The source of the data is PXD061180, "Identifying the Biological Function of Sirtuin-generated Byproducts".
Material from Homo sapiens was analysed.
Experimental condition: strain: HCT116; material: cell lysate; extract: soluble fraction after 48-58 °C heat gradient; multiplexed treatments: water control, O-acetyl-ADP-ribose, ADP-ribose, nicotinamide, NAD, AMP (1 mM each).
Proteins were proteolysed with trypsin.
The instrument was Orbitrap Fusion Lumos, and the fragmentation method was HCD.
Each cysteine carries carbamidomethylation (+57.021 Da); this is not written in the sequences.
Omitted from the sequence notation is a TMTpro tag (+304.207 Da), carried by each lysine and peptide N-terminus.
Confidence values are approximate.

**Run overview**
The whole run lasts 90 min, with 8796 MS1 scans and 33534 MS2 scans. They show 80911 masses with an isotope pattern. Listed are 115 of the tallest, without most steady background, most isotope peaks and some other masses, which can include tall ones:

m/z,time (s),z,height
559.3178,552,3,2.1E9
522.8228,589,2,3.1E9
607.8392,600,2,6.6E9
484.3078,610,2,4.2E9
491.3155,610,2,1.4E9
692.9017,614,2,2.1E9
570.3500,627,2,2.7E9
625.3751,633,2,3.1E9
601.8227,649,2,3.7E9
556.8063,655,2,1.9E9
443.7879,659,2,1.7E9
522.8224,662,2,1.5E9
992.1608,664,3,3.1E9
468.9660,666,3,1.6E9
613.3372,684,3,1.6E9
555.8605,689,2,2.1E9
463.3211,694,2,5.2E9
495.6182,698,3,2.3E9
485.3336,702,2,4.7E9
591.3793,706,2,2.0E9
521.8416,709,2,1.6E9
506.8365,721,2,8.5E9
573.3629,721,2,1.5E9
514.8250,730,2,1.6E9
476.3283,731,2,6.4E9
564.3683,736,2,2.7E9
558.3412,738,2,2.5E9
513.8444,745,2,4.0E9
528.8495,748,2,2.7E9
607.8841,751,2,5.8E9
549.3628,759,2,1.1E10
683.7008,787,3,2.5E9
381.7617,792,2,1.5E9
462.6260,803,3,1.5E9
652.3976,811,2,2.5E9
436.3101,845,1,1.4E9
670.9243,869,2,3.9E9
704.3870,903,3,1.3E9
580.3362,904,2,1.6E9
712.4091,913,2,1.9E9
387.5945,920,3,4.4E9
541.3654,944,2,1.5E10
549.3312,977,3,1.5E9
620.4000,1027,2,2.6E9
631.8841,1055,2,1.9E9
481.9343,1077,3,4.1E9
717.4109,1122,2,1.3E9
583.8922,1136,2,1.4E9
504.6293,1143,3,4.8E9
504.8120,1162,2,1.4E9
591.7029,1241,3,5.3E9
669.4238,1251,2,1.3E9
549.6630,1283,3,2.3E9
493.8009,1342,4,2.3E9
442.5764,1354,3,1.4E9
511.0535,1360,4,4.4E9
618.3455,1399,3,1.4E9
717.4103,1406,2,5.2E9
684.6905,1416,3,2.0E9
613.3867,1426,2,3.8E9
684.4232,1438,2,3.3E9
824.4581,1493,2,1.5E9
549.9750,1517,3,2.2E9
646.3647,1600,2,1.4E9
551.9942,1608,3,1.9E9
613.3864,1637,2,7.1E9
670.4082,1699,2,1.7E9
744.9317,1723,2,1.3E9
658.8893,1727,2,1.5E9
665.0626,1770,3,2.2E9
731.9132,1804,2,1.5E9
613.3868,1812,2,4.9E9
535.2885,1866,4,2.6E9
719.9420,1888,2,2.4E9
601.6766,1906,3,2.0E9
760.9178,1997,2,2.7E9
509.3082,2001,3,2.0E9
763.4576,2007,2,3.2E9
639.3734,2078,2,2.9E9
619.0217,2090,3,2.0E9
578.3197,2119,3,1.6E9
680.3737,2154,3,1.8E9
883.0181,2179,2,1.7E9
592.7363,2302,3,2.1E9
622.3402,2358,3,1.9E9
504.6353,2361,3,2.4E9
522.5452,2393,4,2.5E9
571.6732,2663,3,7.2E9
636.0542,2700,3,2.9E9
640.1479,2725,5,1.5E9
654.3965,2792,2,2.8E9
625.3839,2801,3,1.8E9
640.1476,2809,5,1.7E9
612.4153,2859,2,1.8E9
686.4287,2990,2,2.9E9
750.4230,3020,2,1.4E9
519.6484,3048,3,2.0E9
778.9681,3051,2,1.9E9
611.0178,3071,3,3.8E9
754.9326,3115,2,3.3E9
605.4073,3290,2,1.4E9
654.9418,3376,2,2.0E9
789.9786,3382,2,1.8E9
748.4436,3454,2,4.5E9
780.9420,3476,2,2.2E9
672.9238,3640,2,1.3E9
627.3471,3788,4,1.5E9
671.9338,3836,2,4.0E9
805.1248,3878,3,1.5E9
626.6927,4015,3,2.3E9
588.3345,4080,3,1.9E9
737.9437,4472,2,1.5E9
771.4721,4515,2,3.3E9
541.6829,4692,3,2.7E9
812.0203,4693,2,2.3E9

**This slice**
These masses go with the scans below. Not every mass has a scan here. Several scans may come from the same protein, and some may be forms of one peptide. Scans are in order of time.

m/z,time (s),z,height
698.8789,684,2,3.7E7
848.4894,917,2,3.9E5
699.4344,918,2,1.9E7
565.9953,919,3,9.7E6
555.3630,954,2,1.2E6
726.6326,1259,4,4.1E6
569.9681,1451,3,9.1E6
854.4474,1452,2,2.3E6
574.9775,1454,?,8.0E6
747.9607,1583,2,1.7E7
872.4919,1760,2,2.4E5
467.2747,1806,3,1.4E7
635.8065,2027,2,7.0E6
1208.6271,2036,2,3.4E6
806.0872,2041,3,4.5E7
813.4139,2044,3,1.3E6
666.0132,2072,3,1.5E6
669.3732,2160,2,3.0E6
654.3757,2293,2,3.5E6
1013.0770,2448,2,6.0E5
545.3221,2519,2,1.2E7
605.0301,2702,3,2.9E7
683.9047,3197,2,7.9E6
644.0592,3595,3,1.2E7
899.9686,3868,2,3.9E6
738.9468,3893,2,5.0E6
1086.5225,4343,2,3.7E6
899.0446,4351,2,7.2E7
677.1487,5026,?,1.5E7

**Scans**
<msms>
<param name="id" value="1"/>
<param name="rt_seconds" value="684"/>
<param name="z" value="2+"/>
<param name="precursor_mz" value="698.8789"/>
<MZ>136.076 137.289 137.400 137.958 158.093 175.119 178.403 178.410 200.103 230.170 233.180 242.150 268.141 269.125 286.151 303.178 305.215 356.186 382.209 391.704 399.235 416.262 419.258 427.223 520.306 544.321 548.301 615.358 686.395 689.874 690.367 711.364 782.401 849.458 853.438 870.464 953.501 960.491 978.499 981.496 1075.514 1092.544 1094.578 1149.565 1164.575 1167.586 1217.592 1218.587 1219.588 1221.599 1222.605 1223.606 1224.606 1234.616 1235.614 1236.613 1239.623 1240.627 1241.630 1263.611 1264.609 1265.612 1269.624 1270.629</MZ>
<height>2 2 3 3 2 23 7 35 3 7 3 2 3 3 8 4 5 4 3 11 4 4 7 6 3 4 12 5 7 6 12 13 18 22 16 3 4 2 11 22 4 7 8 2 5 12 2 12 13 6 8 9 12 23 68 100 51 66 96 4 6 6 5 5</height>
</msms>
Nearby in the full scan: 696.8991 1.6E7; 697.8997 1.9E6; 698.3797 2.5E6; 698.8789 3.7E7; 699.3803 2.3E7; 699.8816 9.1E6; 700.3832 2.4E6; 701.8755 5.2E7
Putative peptide: NEYAAQLQR
Reliability: 99%
Source protein: Cdc42-interacting protein 4 (TRIP10, Q15642)
Annotated peaks:
imm. Y	136.076
y1-17	158.093
y1	175.119
y2-17	286.151
y2	303.178
intact tag	305.215
y3-17	399.235
y3	416.262
b1	419.258
a2	520.306
y4	544.321
b2	548.301
y5	615.358
y6	686.395
precursor-18(2+)	689.874
precursor-17(2+)	690.367
b3	711.364
b4	782.401
y7	849.458
b5	853.438
a6	953.501
y8-18	960.491
y8	978.499
b6	981.496
b7	1094.578

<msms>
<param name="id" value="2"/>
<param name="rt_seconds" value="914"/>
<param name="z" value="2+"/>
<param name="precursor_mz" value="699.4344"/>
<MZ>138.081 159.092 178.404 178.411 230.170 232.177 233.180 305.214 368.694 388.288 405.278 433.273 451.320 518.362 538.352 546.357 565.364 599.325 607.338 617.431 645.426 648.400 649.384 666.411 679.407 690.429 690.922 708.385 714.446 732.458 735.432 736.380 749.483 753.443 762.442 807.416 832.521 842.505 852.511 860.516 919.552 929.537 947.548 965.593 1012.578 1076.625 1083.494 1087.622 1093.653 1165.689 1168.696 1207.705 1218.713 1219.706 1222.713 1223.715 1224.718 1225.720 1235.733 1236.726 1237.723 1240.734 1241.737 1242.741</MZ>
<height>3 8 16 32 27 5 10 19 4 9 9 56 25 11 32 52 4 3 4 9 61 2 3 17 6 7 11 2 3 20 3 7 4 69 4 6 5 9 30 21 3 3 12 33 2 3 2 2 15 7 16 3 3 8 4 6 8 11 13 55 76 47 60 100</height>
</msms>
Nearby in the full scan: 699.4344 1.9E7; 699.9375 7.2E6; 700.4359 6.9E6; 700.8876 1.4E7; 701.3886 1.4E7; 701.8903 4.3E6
Putative peptide: QLVSQSK
Reliability: 99%
Source protein: E3 UFM1-protein ligase 1 (UFL1, O94874)
Annotated peaks:
intact tag	305.214
a1	405.278
b1	433.273
y1	451.320
a2	518.362
y2	538.352
b2	546.357
a3	617.431
b3	645.426
y3-18	648.400
y3-17	649.384
y3	666.411
precursor-18(2+)	690.429
precursor-17(2+)	690.922
b4-18	714.446
b4	732.458
y4-18	735.432
y4	753.443
a5	832.521
b5-18	842.505
y5	852.511
b5	860.516
a6	919.552
b6-18	929.537
b6	947.548
y6	965.593

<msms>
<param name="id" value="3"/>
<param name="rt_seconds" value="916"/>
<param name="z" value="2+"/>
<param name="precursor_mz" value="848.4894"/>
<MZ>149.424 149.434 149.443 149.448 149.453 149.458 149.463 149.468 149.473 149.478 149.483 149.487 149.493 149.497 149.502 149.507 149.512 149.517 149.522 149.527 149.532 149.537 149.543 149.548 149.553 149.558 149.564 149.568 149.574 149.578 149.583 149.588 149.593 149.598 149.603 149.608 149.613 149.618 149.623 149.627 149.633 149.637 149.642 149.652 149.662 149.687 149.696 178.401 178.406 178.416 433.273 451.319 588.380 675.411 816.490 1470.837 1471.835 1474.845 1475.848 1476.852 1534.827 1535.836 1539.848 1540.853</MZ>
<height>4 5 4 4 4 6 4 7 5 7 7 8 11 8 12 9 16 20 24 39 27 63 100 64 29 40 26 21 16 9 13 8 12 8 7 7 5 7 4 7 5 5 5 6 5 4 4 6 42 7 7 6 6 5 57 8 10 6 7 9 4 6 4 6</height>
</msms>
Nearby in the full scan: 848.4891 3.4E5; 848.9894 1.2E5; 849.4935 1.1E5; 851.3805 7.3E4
Putative peptide: QLM(ox)TNLSHK
Reliability: 90%
Source protein: RILP-like protein 1 (RILPL1, Q5EBL4)
Annotated peaks:
b1	433.273
y1	451.319
y2	588.380
y3	675.411
precursor-64(2+)	816.490

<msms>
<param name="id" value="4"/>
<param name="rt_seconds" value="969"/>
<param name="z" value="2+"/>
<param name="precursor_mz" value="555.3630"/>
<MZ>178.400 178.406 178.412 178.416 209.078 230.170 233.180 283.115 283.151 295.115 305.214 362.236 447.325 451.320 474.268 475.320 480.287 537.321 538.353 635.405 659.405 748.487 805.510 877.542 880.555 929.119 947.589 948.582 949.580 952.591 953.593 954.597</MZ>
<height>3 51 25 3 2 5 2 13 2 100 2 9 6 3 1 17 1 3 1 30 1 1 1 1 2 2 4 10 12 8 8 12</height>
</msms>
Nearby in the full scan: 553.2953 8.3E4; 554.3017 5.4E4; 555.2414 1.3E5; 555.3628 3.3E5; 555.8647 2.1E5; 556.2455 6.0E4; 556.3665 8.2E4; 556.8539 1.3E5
Putative peptide: unidentified

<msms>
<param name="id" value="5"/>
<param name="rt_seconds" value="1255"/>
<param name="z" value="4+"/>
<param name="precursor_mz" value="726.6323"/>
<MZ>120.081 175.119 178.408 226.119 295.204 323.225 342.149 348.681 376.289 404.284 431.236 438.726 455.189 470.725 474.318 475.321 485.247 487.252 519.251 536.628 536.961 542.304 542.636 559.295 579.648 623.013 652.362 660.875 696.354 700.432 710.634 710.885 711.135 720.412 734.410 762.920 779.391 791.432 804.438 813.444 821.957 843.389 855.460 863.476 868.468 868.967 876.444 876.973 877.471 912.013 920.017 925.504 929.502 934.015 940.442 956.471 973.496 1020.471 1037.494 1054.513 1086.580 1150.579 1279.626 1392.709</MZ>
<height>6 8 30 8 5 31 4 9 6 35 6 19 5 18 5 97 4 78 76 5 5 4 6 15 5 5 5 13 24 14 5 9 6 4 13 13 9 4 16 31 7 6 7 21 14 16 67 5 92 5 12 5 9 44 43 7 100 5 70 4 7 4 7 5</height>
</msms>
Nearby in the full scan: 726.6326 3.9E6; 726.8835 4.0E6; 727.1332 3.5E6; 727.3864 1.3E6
Putative peptide: no reliable match

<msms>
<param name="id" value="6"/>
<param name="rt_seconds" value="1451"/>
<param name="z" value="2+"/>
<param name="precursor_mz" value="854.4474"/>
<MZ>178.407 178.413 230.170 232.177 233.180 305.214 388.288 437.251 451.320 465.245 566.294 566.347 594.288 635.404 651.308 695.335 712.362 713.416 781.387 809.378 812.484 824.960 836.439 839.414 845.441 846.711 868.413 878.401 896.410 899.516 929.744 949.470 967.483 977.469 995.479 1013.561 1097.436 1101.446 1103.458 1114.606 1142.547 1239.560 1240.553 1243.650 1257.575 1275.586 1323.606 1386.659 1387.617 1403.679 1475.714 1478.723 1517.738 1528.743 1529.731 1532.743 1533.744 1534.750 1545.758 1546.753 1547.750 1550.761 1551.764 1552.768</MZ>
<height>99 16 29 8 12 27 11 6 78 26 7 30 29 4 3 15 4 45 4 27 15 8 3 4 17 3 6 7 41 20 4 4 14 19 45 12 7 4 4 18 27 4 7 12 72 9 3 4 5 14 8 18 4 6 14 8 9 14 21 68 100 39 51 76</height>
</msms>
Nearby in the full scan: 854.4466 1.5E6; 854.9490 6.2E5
Putative peptide: CETNSVFDK
Reliability: 99%
Source protein: Cilia- and flagella-associated protein 97 (CFAP97, Q9P2B7)
Annotated peaks:
intact tag	305.214
a1	437.251
y1	451.320
b1	465.245
a2	566.294
y2	566.347
b2	594.288
b3	695.335
y3	713.416
a4	781.387
b4	809.378
y4	812.484
precursor-18(2+)	845.441
a5	868.413
b5-18	878.401
b5	896.410
y5	899.516
a6	967.483
b6-18	977.469
b6	995.479
y6	1013.561
y7	1114.606
b7	1142.547
b8-18	1239.560
b8-17	1240.553
y8	1243.650
b8	1257.575

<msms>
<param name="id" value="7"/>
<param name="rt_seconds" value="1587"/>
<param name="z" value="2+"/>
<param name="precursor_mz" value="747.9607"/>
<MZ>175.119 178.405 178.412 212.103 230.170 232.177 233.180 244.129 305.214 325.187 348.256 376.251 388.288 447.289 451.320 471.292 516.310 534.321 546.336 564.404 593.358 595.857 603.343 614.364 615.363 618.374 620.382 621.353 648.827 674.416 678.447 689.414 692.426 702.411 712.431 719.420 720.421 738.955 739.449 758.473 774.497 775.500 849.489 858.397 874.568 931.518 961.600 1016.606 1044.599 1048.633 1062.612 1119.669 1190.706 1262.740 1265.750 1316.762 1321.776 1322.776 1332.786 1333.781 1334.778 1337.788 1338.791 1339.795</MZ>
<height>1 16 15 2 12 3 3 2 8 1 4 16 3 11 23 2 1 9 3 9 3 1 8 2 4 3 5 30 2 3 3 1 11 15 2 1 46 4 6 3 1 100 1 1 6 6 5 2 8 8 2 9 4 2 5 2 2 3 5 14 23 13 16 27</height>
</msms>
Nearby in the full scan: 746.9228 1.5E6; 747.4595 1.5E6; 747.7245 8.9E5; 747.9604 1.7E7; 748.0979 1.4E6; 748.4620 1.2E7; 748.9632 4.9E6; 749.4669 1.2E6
Putative peptide: AASSVPNLK
Reliability: 99%
Source protein: Microtubule-associated protein 1S (MAP1S, Q66K74)
Annotated peaks:
internal PN	212.103
intact tag	305.214
internal PNL	325.187
a1	348.256
b1	376.251
b2	447.289
y1	451.320
b3-18	516.310
b3	534.321
y2	564.404
a4	593.358
b4-18	603.343
b4	621.353
y3	678.447
a5	692.426
b5-18	702.411
b5	720.421
precursor-18(2+)	738.955
precursor-17(2+)	739.449
y4-17	758.473
y4	775.500
y5	874.568
b7	931.518
y6	961.600
a8	1016.606
b8	1044.599
y7	1048.633
y8	1119.669

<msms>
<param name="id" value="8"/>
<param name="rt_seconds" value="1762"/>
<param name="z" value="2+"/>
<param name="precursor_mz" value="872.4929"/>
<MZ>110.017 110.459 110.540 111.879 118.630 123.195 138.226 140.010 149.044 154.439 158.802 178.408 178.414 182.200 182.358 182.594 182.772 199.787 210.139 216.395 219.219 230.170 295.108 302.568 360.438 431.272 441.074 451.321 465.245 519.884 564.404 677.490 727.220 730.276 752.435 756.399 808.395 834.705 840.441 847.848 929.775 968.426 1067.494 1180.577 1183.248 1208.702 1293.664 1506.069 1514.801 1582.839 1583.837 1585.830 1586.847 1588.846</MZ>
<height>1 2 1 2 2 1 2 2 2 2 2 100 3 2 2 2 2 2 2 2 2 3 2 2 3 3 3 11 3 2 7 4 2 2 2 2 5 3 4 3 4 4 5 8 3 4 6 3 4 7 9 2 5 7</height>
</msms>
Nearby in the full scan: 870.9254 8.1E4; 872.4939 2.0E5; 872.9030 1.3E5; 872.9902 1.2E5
Putative peptide: CASGQCVLIK
Reliability: 99%
Source protein: Low-density lipoprotein receptor-related protein 5 (LRP5, O75197)
Annotated peaks:
y1	451.321
b1	465.245
y2	564.404
y3	677.490
b5	808.395
b6	968.426
b7	1067.494
b8	1180.577
y8	1208.702
b9	1293.664

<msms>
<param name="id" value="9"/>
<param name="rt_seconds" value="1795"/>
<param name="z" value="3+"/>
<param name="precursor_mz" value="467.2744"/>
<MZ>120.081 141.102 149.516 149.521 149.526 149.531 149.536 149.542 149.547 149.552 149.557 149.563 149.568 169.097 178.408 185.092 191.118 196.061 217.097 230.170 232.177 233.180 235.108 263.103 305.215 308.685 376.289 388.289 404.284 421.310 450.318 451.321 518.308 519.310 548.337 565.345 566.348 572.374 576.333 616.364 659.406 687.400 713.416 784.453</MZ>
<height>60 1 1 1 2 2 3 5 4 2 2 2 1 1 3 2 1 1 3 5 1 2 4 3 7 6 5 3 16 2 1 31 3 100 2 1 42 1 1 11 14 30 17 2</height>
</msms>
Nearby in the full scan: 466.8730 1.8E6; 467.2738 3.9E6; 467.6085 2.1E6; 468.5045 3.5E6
Putative peptide: VDPAFDK
Reliability: 99%
Source protein: Mitochondrial import inner membrane translocase subunit TIM44 (TIMM44, O43615)
Annotated peaks:
imm. F	120.081
internal PA-28	141.102
internal PA	169.097
internal FD-28	235.108
internal FD	263.103
intact tag	305.215
a1	376.289
b1	404.284
y1	451.321
b2	519.310
y2-18	548.337
y2	566.348
b3	616.364
a4	659.406
b4	687.400
y3	713.416
y4	784.453

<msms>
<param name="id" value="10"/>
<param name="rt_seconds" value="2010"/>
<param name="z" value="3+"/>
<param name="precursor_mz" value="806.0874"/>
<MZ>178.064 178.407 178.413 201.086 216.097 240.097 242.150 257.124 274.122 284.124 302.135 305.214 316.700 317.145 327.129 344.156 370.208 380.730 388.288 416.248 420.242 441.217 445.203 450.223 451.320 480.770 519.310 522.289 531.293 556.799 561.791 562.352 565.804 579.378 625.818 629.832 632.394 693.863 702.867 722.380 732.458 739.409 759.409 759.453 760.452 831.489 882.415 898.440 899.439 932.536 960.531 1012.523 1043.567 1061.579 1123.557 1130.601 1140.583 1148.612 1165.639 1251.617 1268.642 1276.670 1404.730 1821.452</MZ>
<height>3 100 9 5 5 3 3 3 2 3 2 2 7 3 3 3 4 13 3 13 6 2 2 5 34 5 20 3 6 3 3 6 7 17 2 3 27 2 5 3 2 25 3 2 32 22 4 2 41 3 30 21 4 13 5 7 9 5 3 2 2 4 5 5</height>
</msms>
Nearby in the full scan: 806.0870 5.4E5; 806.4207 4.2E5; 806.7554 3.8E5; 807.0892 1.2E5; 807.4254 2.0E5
Putative peptide: DVLQAETSQQLCCQK
Reliability: 99%
Source protein: Sorting nexin-6 (SNX6, Q9UNH7)
Annotated peaks:
internal AE	201.086
internal SQ	216.097
internal LQ	242.150
internal QQ	257.124
internal LC	274.122
internal AET-18	284.124
internal AET	302.135
intact tag	305.214
internal TSQ	317.145
internal SQQ	344.156
y3(2+)	370.208
b1	420.242
internal TSQQ	445.203
y4(2+)	450.223
y1	451.320
b2	519.310
y2-17	562.352
y2	579.378
b3	632.394
y3-17	722.380
a4	732.458
y3	739.409
b4	760.452
b5	831.489
y4-17	882.415
y4	899.439
a6	932.536
b6	960.531
y5	1012.523
b7-18	1043.567
b7	1061.579
y6-17	1123.557
b8-18	1130.601
y6	1140.583
b8	1148.612
y7-17	1251.617
y7	1268.642
b9	1276.670
b10	1404.730

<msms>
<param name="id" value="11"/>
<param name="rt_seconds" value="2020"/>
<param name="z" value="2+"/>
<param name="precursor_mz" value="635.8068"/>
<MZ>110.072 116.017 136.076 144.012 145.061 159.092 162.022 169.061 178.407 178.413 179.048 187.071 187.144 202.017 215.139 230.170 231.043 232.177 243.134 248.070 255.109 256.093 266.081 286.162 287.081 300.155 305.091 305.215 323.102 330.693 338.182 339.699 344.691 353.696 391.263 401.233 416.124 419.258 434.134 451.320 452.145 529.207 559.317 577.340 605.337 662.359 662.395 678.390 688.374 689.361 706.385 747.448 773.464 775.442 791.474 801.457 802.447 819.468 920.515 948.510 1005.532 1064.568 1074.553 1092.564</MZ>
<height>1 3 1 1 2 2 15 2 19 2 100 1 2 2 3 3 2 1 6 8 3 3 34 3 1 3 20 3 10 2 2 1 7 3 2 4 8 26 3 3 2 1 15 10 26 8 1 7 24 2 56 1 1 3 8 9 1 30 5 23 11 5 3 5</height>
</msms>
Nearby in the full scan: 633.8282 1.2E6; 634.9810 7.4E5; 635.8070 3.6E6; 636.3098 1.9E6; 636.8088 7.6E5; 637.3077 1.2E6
Putative peptide: NWTLEGSC
Reliability: 99%
Source protein: Phosphoribosylformylglycinamidine synthase (PFAS, O15067)
Annotated peaks:
internal GS	145.061
imm. W	159.092
internal EG-18	169.061
y1	179.048
internal EG	187.071
internal TL-28	187.144
internal TL	215.139
internal LE	243.134
y2-18	248.070
y2	266.081
internal LEG	300.155
y3-18	305.091
intact tag	305.215
y3	323.102
a1	391.263
b1	419.258
y4-18	434.134
y4	452.145
a2	577.340
b2	605.337
a3	678.390
b3-18	688.374
b3-17	689.361
b3	706.385
a4	791.474
b4-18	801.457
b4-17	802.447
b4	819.468
a5	920.515
b5	948.510
b6	1005.532
a7	1064.568
b7-18	1074.553
b7	1092.564

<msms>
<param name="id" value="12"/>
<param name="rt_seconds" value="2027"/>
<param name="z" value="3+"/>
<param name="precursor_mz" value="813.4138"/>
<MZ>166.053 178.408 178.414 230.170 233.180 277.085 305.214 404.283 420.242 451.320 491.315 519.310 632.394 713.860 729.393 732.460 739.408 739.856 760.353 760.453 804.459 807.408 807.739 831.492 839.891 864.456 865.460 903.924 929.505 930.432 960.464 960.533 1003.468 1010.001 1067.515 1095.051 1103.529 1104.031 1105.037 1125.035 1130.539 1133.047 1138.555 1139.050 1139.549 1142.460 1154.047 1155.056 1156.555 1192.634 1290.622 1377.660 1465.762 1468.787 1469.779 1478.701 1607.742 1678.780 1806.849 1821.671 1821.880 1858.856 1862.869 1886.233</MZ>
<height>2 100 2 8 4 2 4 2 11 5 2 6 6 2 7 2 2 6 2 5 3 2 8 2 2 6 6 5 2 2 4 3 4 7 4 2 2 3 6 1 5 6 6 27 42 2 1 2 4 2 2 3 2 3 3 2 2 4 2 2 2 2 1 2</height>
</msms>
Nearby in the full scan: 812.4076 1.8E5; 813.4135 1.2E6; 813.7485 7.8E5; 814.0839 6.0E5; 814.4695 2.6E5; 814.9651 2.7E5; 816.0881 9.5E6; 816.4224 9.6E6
Putative peptide: no reliable match

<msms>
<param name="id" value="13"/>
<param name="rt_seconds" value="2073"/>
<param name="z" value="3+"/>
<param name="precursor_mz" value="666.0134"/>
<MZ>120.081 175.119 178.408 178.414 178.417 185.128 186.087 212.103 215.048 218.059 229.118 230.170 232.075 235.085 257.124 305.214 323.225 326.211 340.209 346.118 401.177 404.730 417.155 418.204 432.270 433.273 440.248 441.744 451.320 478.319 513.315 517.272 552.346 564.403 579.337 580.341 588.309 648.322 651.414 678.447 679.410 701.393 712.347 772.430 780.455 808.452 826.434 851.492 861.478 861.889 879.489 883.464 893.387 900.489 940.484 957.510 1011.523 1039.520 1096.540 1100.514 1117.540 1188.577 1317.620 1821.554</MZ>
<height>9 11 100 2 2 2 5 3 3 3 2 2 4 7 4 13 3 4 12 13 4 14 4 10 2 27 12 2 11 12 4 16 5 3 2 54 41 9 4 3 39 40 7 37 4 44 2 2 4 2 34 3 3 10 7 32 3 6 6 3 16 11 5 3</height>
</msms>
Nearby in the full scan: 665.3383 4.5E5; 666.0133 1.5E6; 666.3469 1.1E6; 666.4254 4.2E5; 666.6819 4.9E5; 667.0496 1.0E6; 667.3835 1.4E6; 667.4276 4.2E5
Putative peptide: QFVEACGQALAVNER
Reliability: 99%
Source protein: Dedicator of cytokinesis protein 9 (DOCK9, Q9BZ29)
Annotated peaks:
imm. F	120.081
y1	175.119
internal AL	185.128
internal GQ	186.087
internal CG	218.059
internal VE	229.118
internal AC	232.075
internal GQA	257.124
intact tag	305.214
internal CGQ	346.118
y3-17	401.177
internal ACGQ	417.155
y3	418.204
b1	433.273
y8-18(2+)	441.744
y4	517.272
a2	552.346
b2	580.341
y5	588.309
a3	651.414
b3	679.410
y6	701.393
y7	772.430
a4	780.455
b4	808.452
a5	851.492
b5-18	861.478
b5	879.489
y8-17	883.464
y8	900.489
y9-17	940.484
y9	957.510
a6	1011.523
b6	1039.520
b7	1096.540
y10-17	1100.514
y10	1117.540
y11	1188.577
y12	1317.620

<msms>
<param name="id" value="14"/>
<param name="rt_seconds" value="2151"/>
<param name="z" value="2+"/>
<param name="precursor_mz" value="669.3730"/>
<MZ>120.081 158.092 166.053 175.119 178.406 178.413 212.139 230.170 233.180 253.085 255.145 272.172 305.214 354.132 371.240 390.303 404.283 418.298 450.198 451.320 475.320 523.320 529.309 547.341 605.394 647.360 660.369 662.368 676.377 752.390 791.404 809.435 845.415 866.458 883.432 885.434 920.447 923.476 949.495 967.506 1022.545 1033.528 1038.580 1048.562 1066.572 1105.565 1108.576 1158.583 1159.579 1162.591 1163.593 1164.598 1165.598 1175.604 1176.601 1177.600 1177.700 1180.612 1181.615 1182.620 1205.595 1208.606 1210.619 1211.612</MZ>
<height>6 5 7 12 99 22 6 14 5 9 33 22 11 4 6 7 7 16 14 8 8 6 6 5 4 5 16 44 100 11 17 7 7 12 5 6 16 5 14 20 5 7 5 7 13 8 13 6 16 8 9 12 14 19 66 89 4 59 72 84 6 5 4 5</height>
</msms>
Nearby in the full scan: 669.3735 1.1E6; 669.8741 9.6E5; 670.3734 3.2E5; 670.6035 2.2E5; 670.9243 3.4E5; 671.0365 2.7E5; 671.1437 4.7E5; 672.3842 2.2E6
Putative peptide: IEDFGTVPR
Reliability: 99%
Source protein: Cell growth regulator with RING finger domain protein 1 (CGRRF1, Q99675)
Annotated peaks:
imm. F	120.081
y1-17	158.092
y1	175.119
y2-17	255.145
y2	272.172
intact tag	305.214
y3	371.240
a1	390.303
b1	418.298
y5	529.309
b2	547.341
precursor-18(2+)	660.369
b3	662.368
y6	676.377
y7	791.404
b4	809.435
b5	866.458
y8	920.447
b6-18	949.495
b6	967.506
a7	1038.580
b7-18	1048.562
b7	1066.572

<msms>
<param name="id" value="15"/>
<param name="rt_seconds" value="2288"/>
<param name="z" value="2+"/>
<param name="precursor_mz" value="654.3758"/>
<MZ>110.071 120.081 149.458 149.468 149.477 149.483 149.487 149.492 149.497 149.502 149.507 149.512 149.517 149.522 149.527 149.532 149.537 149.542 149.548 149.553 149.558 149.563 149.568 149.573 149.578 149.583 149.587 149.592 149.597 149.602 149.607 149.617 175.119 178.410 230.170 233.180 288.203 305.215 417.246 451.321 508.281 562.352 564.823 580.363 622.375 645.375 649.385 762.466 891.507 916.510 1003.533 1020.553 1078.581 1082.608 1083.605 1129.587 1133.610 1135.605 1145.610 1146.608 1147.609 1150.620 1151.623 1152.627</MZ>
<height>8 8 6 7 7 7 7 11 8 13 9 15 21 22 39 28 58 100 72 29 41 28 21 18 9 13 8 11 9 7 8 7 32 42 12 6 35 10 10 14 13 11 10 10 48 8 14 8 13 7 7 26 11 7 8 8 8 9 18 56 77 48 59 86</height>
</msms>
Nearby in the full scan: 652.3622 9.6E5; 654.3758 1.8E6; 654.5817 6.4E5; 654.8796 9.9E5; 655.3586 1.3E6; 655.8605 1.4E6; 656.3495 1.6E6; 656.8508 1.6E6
Putative peptide: SGLSLEELR
Reliability: 90%
Source protein: Kinesin-like protein KIF1B (KIF1B, O60333)
Annotated peaks:
y1	175.119
y2	288.203
intact tag	305.215
y3	417.246
b3	562.352
precursor-18(2+)	645.375
b4	649.385
b5	762.466
b6	891.507
y8	916.510
b7	1020.553

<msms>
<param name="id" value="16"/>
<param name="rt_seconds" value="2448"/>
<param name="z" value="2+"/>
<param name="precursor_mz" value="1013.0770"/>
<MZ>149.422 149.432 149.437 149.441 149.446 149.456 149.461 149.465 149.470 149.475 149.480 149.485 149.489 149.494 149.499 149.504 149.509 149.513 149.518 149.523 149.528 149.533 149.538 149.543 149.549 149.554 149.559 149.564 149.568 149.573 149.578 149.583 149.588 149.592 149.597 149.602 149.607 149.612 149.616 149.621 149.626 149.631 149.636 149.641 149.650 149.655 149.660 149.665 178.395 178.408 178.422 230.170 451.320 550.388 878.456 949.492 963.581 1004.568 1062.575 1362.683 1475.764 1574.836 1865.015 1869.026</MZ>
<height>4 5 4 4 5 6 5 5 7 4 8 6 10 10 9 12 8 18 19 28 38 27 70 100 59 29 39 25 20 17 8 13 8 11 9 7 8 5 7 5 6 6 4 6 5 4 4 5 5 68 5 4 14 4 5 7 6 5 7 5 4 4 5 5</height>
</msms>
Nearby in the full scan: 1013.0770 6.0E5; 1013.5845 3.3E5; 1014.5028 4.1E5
Putative peptide: TESGAQALGNELVK
Reliability: 90%
Source protein: Dedicator of cytokinesis protein 9 (DOCK9, Q9BZ29)
Annotated peaks:
y1	451.320
y2	550.388
b6	878.456
b7	949.492
y6	963.581
precursor-17(2+)	1004.568
b8	1062.575
b11	1362.683
b12	1475.764
b13	1574.836

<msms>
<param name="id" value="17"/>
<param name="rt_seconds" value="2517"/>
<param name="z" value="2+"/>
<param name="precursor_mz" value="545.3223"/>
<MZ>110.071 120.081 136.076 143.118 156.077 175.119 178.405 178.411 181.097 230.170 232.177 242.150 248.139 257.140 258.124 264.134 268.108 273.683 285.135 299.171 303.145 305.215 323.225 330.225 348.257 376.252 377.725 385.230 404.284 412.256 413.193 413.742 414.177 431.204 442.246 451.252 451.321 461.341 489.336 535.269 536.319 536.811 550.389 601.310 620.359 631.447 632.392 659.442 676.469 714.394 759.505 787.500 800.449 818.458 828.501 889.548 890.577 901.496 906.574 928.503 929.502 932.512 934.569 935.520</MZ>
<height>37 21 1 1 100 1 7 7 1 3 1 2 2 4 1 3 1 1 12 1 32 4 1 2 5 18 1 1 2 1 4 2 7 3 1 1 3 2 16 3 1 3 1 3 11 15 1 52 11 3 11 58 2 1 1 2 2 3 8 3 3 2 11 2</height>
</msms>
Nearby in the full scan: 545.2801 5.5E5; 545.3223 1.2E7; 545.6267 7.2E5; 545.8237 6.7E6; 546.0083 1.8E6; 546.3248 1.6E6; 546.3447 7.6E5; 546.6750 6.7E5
Putative peptide: ALGLQFH
Reliability: 95%
Source protein: Mitochondrial import inner membrane translocase subunit TIM44 (TIMM44, O43615)
Annotated peaks:
imm. H	110.071
imm. F	120.081
y1	156.077
internal LQ	242.150
y4-17(2+)	264.134
y2-18	285.135
internal GLQ	299.171
y2	303.145
intact tag	305.215
a1	348.257
b1	376.252
internal LGLQ	412.256
y3-18	413.193
y3-17	414.177
y3	431.204
a2	461.341
b2	489.336
precursor-18(2+)	536.319
precursor-17(2+)	536.811
y5	601.310
a4	631.447
b4	659.442
y6	714.394
a5	759.505
b5	787.500
a6	906.574
b6	934.569

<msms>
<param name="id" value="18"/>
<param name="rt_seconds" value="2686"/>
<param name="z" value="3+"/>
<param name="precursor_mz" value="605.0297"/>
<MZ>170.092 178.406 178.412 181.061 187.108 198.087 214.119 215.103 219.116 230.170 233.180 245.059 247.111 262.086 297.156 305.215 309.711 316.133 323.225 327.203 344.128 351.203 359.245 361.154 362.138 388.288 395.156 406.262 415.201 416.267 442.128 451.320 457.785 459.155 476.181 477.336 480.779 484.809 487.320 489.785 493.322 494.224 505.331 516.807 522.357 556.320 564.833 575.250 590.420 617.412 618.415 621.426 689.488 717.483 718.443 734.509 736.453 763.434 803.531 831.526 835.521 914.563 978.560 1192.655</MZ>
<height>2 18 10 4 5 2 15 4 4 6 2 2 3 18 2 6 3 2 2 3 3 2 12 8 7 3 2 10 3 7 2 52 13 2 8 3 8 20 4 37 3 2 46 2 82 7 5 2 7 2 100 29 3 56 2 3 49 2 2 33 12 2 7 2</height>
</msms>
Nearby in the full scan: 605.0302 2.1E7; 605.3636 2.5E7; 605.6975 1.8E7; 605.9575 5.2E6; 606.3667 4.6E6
Putative peptide: TVIVNM(ox)VDVAK
Reliability: 99%
Source protein: Eukaryotic translation initiation factor 5 (EIF5, P55010)
Annotated peaks:
internal VD-28	187.108
internal VN	214.119
internal VD	215.103
internal M(ox)V-28	219.116
internal M(ox)V	247.111
internal NM(ox)	262.086
intact tag	305.215
internal IVN	327.203
internal VNM(ox)	361.154
internal M(ox)VD	362.138
b1	406.262
y1	451.320
internal NM(ox)VD	476.181
a2	477.336
b2-18	487.320
b2	505.331
y2	522.357
a3	590.420
b3	618.415
y3	621.426
a4	689.488
b4	717.483
y4-18	718.443
y4	736.453
a5	803.531
b5	831.526
y5	835.521
b6-64	914.563
b6	978.560
b8	1192.655

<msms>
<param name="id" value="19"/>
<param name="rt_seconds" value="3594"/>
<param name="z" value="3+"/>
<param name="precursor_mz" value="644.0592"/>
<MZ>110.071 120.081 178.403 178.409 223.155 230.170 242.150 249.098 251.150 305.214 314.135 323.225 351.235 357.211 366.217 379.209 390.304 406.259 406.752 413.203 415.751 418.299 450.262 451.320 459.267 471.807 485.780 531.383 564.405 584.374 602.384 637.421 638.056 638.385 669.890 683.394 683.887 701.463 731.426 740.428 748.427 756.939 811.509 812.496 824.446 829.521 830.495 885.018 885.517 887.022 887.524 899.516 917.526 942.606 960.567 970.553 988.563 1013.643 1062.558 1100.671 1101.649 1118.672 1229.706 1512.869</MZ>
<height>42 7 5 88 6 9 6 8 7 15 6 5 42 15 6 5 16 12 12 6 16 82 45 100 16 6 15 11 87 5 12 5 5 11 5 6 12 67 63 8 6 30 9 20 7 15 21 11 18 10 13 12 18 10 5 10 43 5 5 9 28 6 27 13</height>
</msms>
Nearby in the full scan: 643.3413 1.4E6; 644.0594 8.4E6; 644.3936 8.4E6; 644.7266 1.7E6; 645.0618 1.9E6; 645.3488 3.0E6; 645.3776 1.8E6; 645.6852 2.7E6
Putative peptide: LPSEVSALQHLK
Reliability: 99%
Source protein: Leucine-rich repeat-containing protein 20 (LRRC20, Q8TCA0)
Annotated peaks:
imm. H	110.071
internal HL-28	223.155
internal LQ	242.150
internal HL	251.150
intact tag	305.214
internal PSE	314.135
y3(2+)	351.235
internal LQH	379.209
a1	390.304
y4-17(2+)	406.752
internal PSEV	413.203
b1	418.299
y1	451.320
y5(2+)	471.807
y2	564.405
b3-18	584.374
b3	602.384
precursor-18(3+)	638.056
precursor-17(3+)	638.385
b10(2+)	683.887
y3	701.463
b4	731.426
b11(2+)	740.428
y11-17(2+)	748.427
y11(2+)	756.939
y4-18	811.509
y4	829.521
b5	830.495
b6-18	899.516
b6	917.526
y5	942.606
a7	960.567
b7-18	970.553
b7	988.563
y6	1013.643
y7	1100.671
b8	1101.649
b9	1229.706
y11	1512.869

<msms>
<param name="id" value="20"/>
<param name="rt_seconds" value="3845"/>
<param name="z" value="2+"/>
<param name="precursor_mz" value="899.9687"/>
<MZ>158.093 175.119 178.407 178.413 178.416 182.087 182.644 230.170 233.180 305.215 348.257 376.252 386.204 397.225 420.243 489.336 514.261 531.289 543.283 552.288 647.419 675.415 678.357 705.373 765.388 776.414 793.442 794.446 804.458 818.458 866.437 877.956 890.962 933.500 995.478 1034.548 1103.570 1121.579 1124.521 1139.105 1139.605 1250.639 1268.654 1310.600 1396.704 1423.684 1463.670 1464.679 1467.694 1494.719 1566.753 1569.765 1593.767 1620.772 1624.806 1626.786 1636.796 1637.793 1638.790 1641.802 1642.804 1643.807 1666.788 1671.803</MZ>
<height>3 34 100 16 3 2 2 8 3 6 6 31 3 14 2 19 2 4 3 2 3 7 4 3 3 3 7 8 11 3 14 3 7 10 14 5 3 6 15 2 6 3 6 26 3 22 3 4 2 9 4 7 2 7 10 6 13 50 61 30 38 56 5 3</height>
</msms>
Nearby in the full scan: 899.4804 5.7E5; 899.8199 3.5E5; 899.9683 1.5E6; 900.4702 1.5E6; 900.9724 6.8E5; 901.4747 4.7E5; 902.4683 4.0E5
Putative peptide: ALWEETSFQLDR
Reliability: 99%
Source protein: Phosphoribosylformylglycinamidine synthase (PFAS, O15067)
Annotated peaks:
y1-17	158.093
y1	175.119
intact tag	305.215
a1	348.257
b1	376.252
y3-17	386.204
b2	489.336
y4-17	514.261
y4	531.289
a3	647.419
b3	675.415
y5	678.357
y6	765.388
b4	804.458
y7	866.437
precursor-18(2+)	890.962
b5	933.500
y8	995.478
b6	1034.548
b7-18	1103.570
b7	1121.579
y9	1124.521
b8-18	1250.639
b8	1268.654
y10	1310.600
b9	1396.704
y11	1423.684
b11	1624.806

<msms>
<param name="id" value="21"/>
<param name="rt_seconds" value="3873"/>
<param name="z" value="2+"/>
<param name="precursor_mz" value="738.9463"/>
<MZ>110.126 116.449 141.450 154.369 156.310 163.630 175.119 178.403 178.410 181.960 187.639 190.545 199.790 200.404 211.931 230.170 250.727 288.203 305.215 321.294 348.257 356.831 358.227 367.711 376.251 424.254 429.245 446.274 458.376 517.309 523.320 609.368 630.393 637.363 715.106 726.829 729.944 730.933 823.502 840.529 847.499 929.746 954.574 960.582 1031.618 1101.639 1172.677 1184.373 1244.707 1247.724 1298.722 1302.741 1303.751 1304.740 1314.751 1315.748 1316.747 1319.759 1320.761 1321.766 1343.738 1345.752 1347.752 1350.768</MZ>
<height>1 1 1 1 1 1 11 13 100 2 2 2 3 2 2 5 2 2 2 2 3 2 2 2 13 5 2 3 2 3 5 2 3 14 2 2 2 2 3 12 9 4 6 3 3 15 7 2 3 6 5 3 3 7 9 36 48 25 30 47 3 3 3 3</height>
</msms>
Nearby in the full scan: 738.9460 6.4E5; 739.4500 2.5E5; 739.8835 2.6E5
Putative peptide: AFNPLLAGTIR
Reliability: 99%
Source protein: Kinesin-like protein KIF1B (KIF1B, O60333) (or a close relative)
Annotated peaks:
y1	175.119
y2	288.203
intact tag	305.215
a1	348.257
b1	376.251
y4-17	429.245
y4	446.274
y5	517.309
b2	523.320
a3	609.368
y6	630.393
b3	637.363
precursor-18(2+)	729.944
y8-17	823.502
y8	840.529
b5	847.499
y9	954.574
b6	960.582
b7	1031.618
y10	1101.639

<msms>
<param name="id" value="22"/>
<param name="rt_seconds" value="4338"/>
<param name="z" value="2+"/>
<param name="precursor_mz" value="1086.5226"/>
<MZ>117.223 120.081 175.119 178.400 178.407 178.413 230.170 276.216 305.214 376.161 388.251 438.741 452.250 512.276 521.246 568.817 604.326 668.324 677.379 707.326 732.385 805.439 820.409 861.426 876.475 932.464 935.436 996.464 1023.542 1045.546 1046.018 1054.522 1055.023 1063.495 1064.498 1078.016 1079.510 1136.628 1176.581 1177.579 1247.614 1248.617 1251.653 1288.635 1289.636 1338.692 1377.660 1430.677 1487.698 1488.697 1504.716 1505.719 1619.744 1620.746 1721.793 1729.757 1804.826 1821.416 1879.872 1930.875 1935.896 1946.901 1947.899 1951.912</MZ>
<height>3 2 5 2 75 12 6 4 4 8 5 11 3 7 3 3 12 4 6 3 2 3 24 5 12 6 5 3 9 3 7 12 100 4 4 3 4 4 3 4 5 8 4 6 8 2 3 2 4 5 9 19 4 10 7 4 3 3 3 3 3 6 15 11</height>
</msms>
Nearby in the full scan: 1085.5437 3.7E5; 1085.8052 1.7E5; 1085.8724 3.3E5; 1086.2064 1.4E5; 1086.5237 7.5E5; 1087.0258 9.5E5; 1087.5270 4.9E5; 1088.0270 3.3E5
Putative peptide: unknown

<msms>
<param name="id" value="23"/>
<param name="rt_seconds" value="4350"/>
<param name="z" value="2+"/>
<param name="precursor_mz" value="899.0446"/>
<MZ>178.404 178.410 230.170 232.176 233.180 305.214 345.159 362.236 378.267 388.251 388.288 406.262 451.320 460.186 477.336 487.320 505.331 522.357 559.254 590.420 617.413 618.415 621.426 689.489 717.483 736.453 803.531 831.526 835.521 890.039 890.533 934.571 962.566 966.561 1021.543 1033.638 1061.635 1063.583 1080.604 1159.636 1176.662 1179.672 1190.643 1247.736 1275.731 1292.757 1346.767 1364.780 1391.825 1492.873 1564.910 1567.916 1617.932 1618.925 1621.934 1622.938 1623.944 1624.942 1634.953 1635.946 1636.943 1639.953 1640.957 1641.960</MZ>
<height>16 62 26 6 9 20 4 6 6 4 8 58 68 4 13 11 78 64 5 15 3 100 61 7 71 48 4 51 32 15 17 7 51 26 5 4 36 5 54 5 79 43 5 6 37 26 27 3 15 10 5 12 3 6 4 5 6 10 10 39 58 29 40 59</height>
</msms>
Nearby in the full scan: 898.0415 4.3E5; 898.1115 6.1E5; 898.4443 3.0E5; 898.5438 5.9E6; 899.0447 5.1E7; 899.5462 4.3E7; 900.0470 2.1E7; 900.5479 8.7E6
Compared with scan 18, the neutral mass is about 15.99 Da lighter. The peaks in common include scan 18's b3, b4, b5, y1, y2, y3, y4 and y5. Shifted by that mass: that scan's b6 to 962.566, b8 to 1176.662.
Putative peptide: TVIVNMVDVAK
Reliability: 99%
Source protein: Eukaryotic translation initiation factor 5 (EIF5, P55010)
Annotated peaks:
intact tag	305.214
internal VNM	345.159
a1	378.267
b1	406.262
y1	451.320
internal NMVD	460.186
a2	477.336
b2-18	487.320
b2	505.331
y2	522.357
a3	590.420
b3	618.415
y3	621.426
a4	689.489
b4	717.483
y4	736.453
a5	803.531
b5	831.526
y5	835.521
precursor-18(2+)	890.039
precursor-17(2+)	890.533
a6	934.571
b6	962.566
y6	966.561
a7	1033.638
b7	1061.635
y7-17	1063.583
y7	1080.604
b8-17	1159.636
b8	1176.662
y8	1179.672
a9	1247.736
b9	1275.731
y9	1292.757
b10	1346.767
y10	1391.825

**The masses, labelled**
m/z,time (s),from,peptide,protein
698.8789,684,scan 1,NEYAAQLQR,TRIP10
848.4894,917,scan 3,QLM(ox)TNLSHK,RILPL1
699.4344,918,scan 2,QLVSQSK,UFL1
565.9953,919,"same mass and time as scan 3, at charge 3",QLM(ox)TNLSHK,RILPL1
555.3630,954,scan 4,unassigned,-
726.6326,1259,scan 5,unassigned,-
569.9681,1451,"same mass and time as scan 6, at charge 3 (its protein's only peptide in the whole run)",CETNSVFDK,CFAP97 (rests on one peptide)
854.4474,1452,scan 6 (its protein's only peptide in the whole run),CETNSVFDK,CFAP97 (rests on one peptide)
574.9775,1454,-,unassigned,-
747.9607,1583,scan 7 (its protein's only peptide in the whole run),AASSVPNLK,MAP1S (rests on one peptide)
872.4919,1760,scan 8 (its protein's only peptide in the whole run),CASGQCVLIK,LRP5 (rests on one peptide)
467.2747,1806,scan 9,VDPAFDK,TIMM44
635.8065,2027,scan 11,NWTLEGSC,PFAS
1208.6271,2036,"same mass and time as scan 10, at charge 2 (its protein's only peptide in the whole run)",DVLQAETSQQLCCQK,SNX6 (rests on one peptide)
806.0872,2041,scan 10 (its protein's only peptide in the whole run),DVLQAETSQQLCCQK,SNX6 (rests on one peptide)
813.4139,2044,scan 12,unassigned,-
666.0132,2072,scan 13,QFVEACGQALAVNER,DOCK9
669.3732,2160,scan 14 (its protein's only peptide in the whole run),IEDFGTVPR,CGRRF1 (rests on one peptide)
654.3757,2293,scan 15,SGLSLEELR,KIF1B
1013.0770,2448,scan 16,TESGAQALGNELVK,DOCK9
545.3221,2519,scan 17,ALGLQFH,TIMM44
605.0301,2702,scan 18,TVIVNM(ox)VDVAK,EIF5
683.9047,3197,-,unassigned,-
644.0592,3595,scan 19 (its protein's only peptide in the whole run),LPSEVSALQHLK,LRRC20 (rests on one peptide)
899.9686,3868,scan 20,ALWEETSFQLDR,PFAS
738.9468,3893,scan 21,AFNPLLAGTIR,KIF1B (or a close relative)
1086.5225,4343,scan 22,unassigned,-
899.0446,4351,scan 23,TVIVNMVDVAK,EIF5
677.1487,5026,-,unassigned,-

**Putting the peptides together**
- Scans 9 and 17: 2 peptides of Mitochondrial import inner membrane translocase subunit TIM44 (TIMM44, O43615). These scans cover residues 306-312 and 360-366 of its 452 residues.
- Scans 11 and 20: 2 peptides of Phosphoribosylformylglycinamidine synthase (PFAS, O15067). These scans cover residues 1009-1020 and 1331-1338 of its 1338 residues.
- Scans 13 and 16: 2 peptides of Dedicator of cytokinesis protein 9 (DOCK9, Q9BZ29). These scans cover residues 838-851 and 2022-2036 of its 2069 residues.
- Scans 15 and 21: 2 peptides of Kinesin-like protein KIF1B (KIF1B, O60333). These scans cover residues 1054-1062 and 1793-1803 of its 1816 residues. 1 of the peptides could also come from a close relative.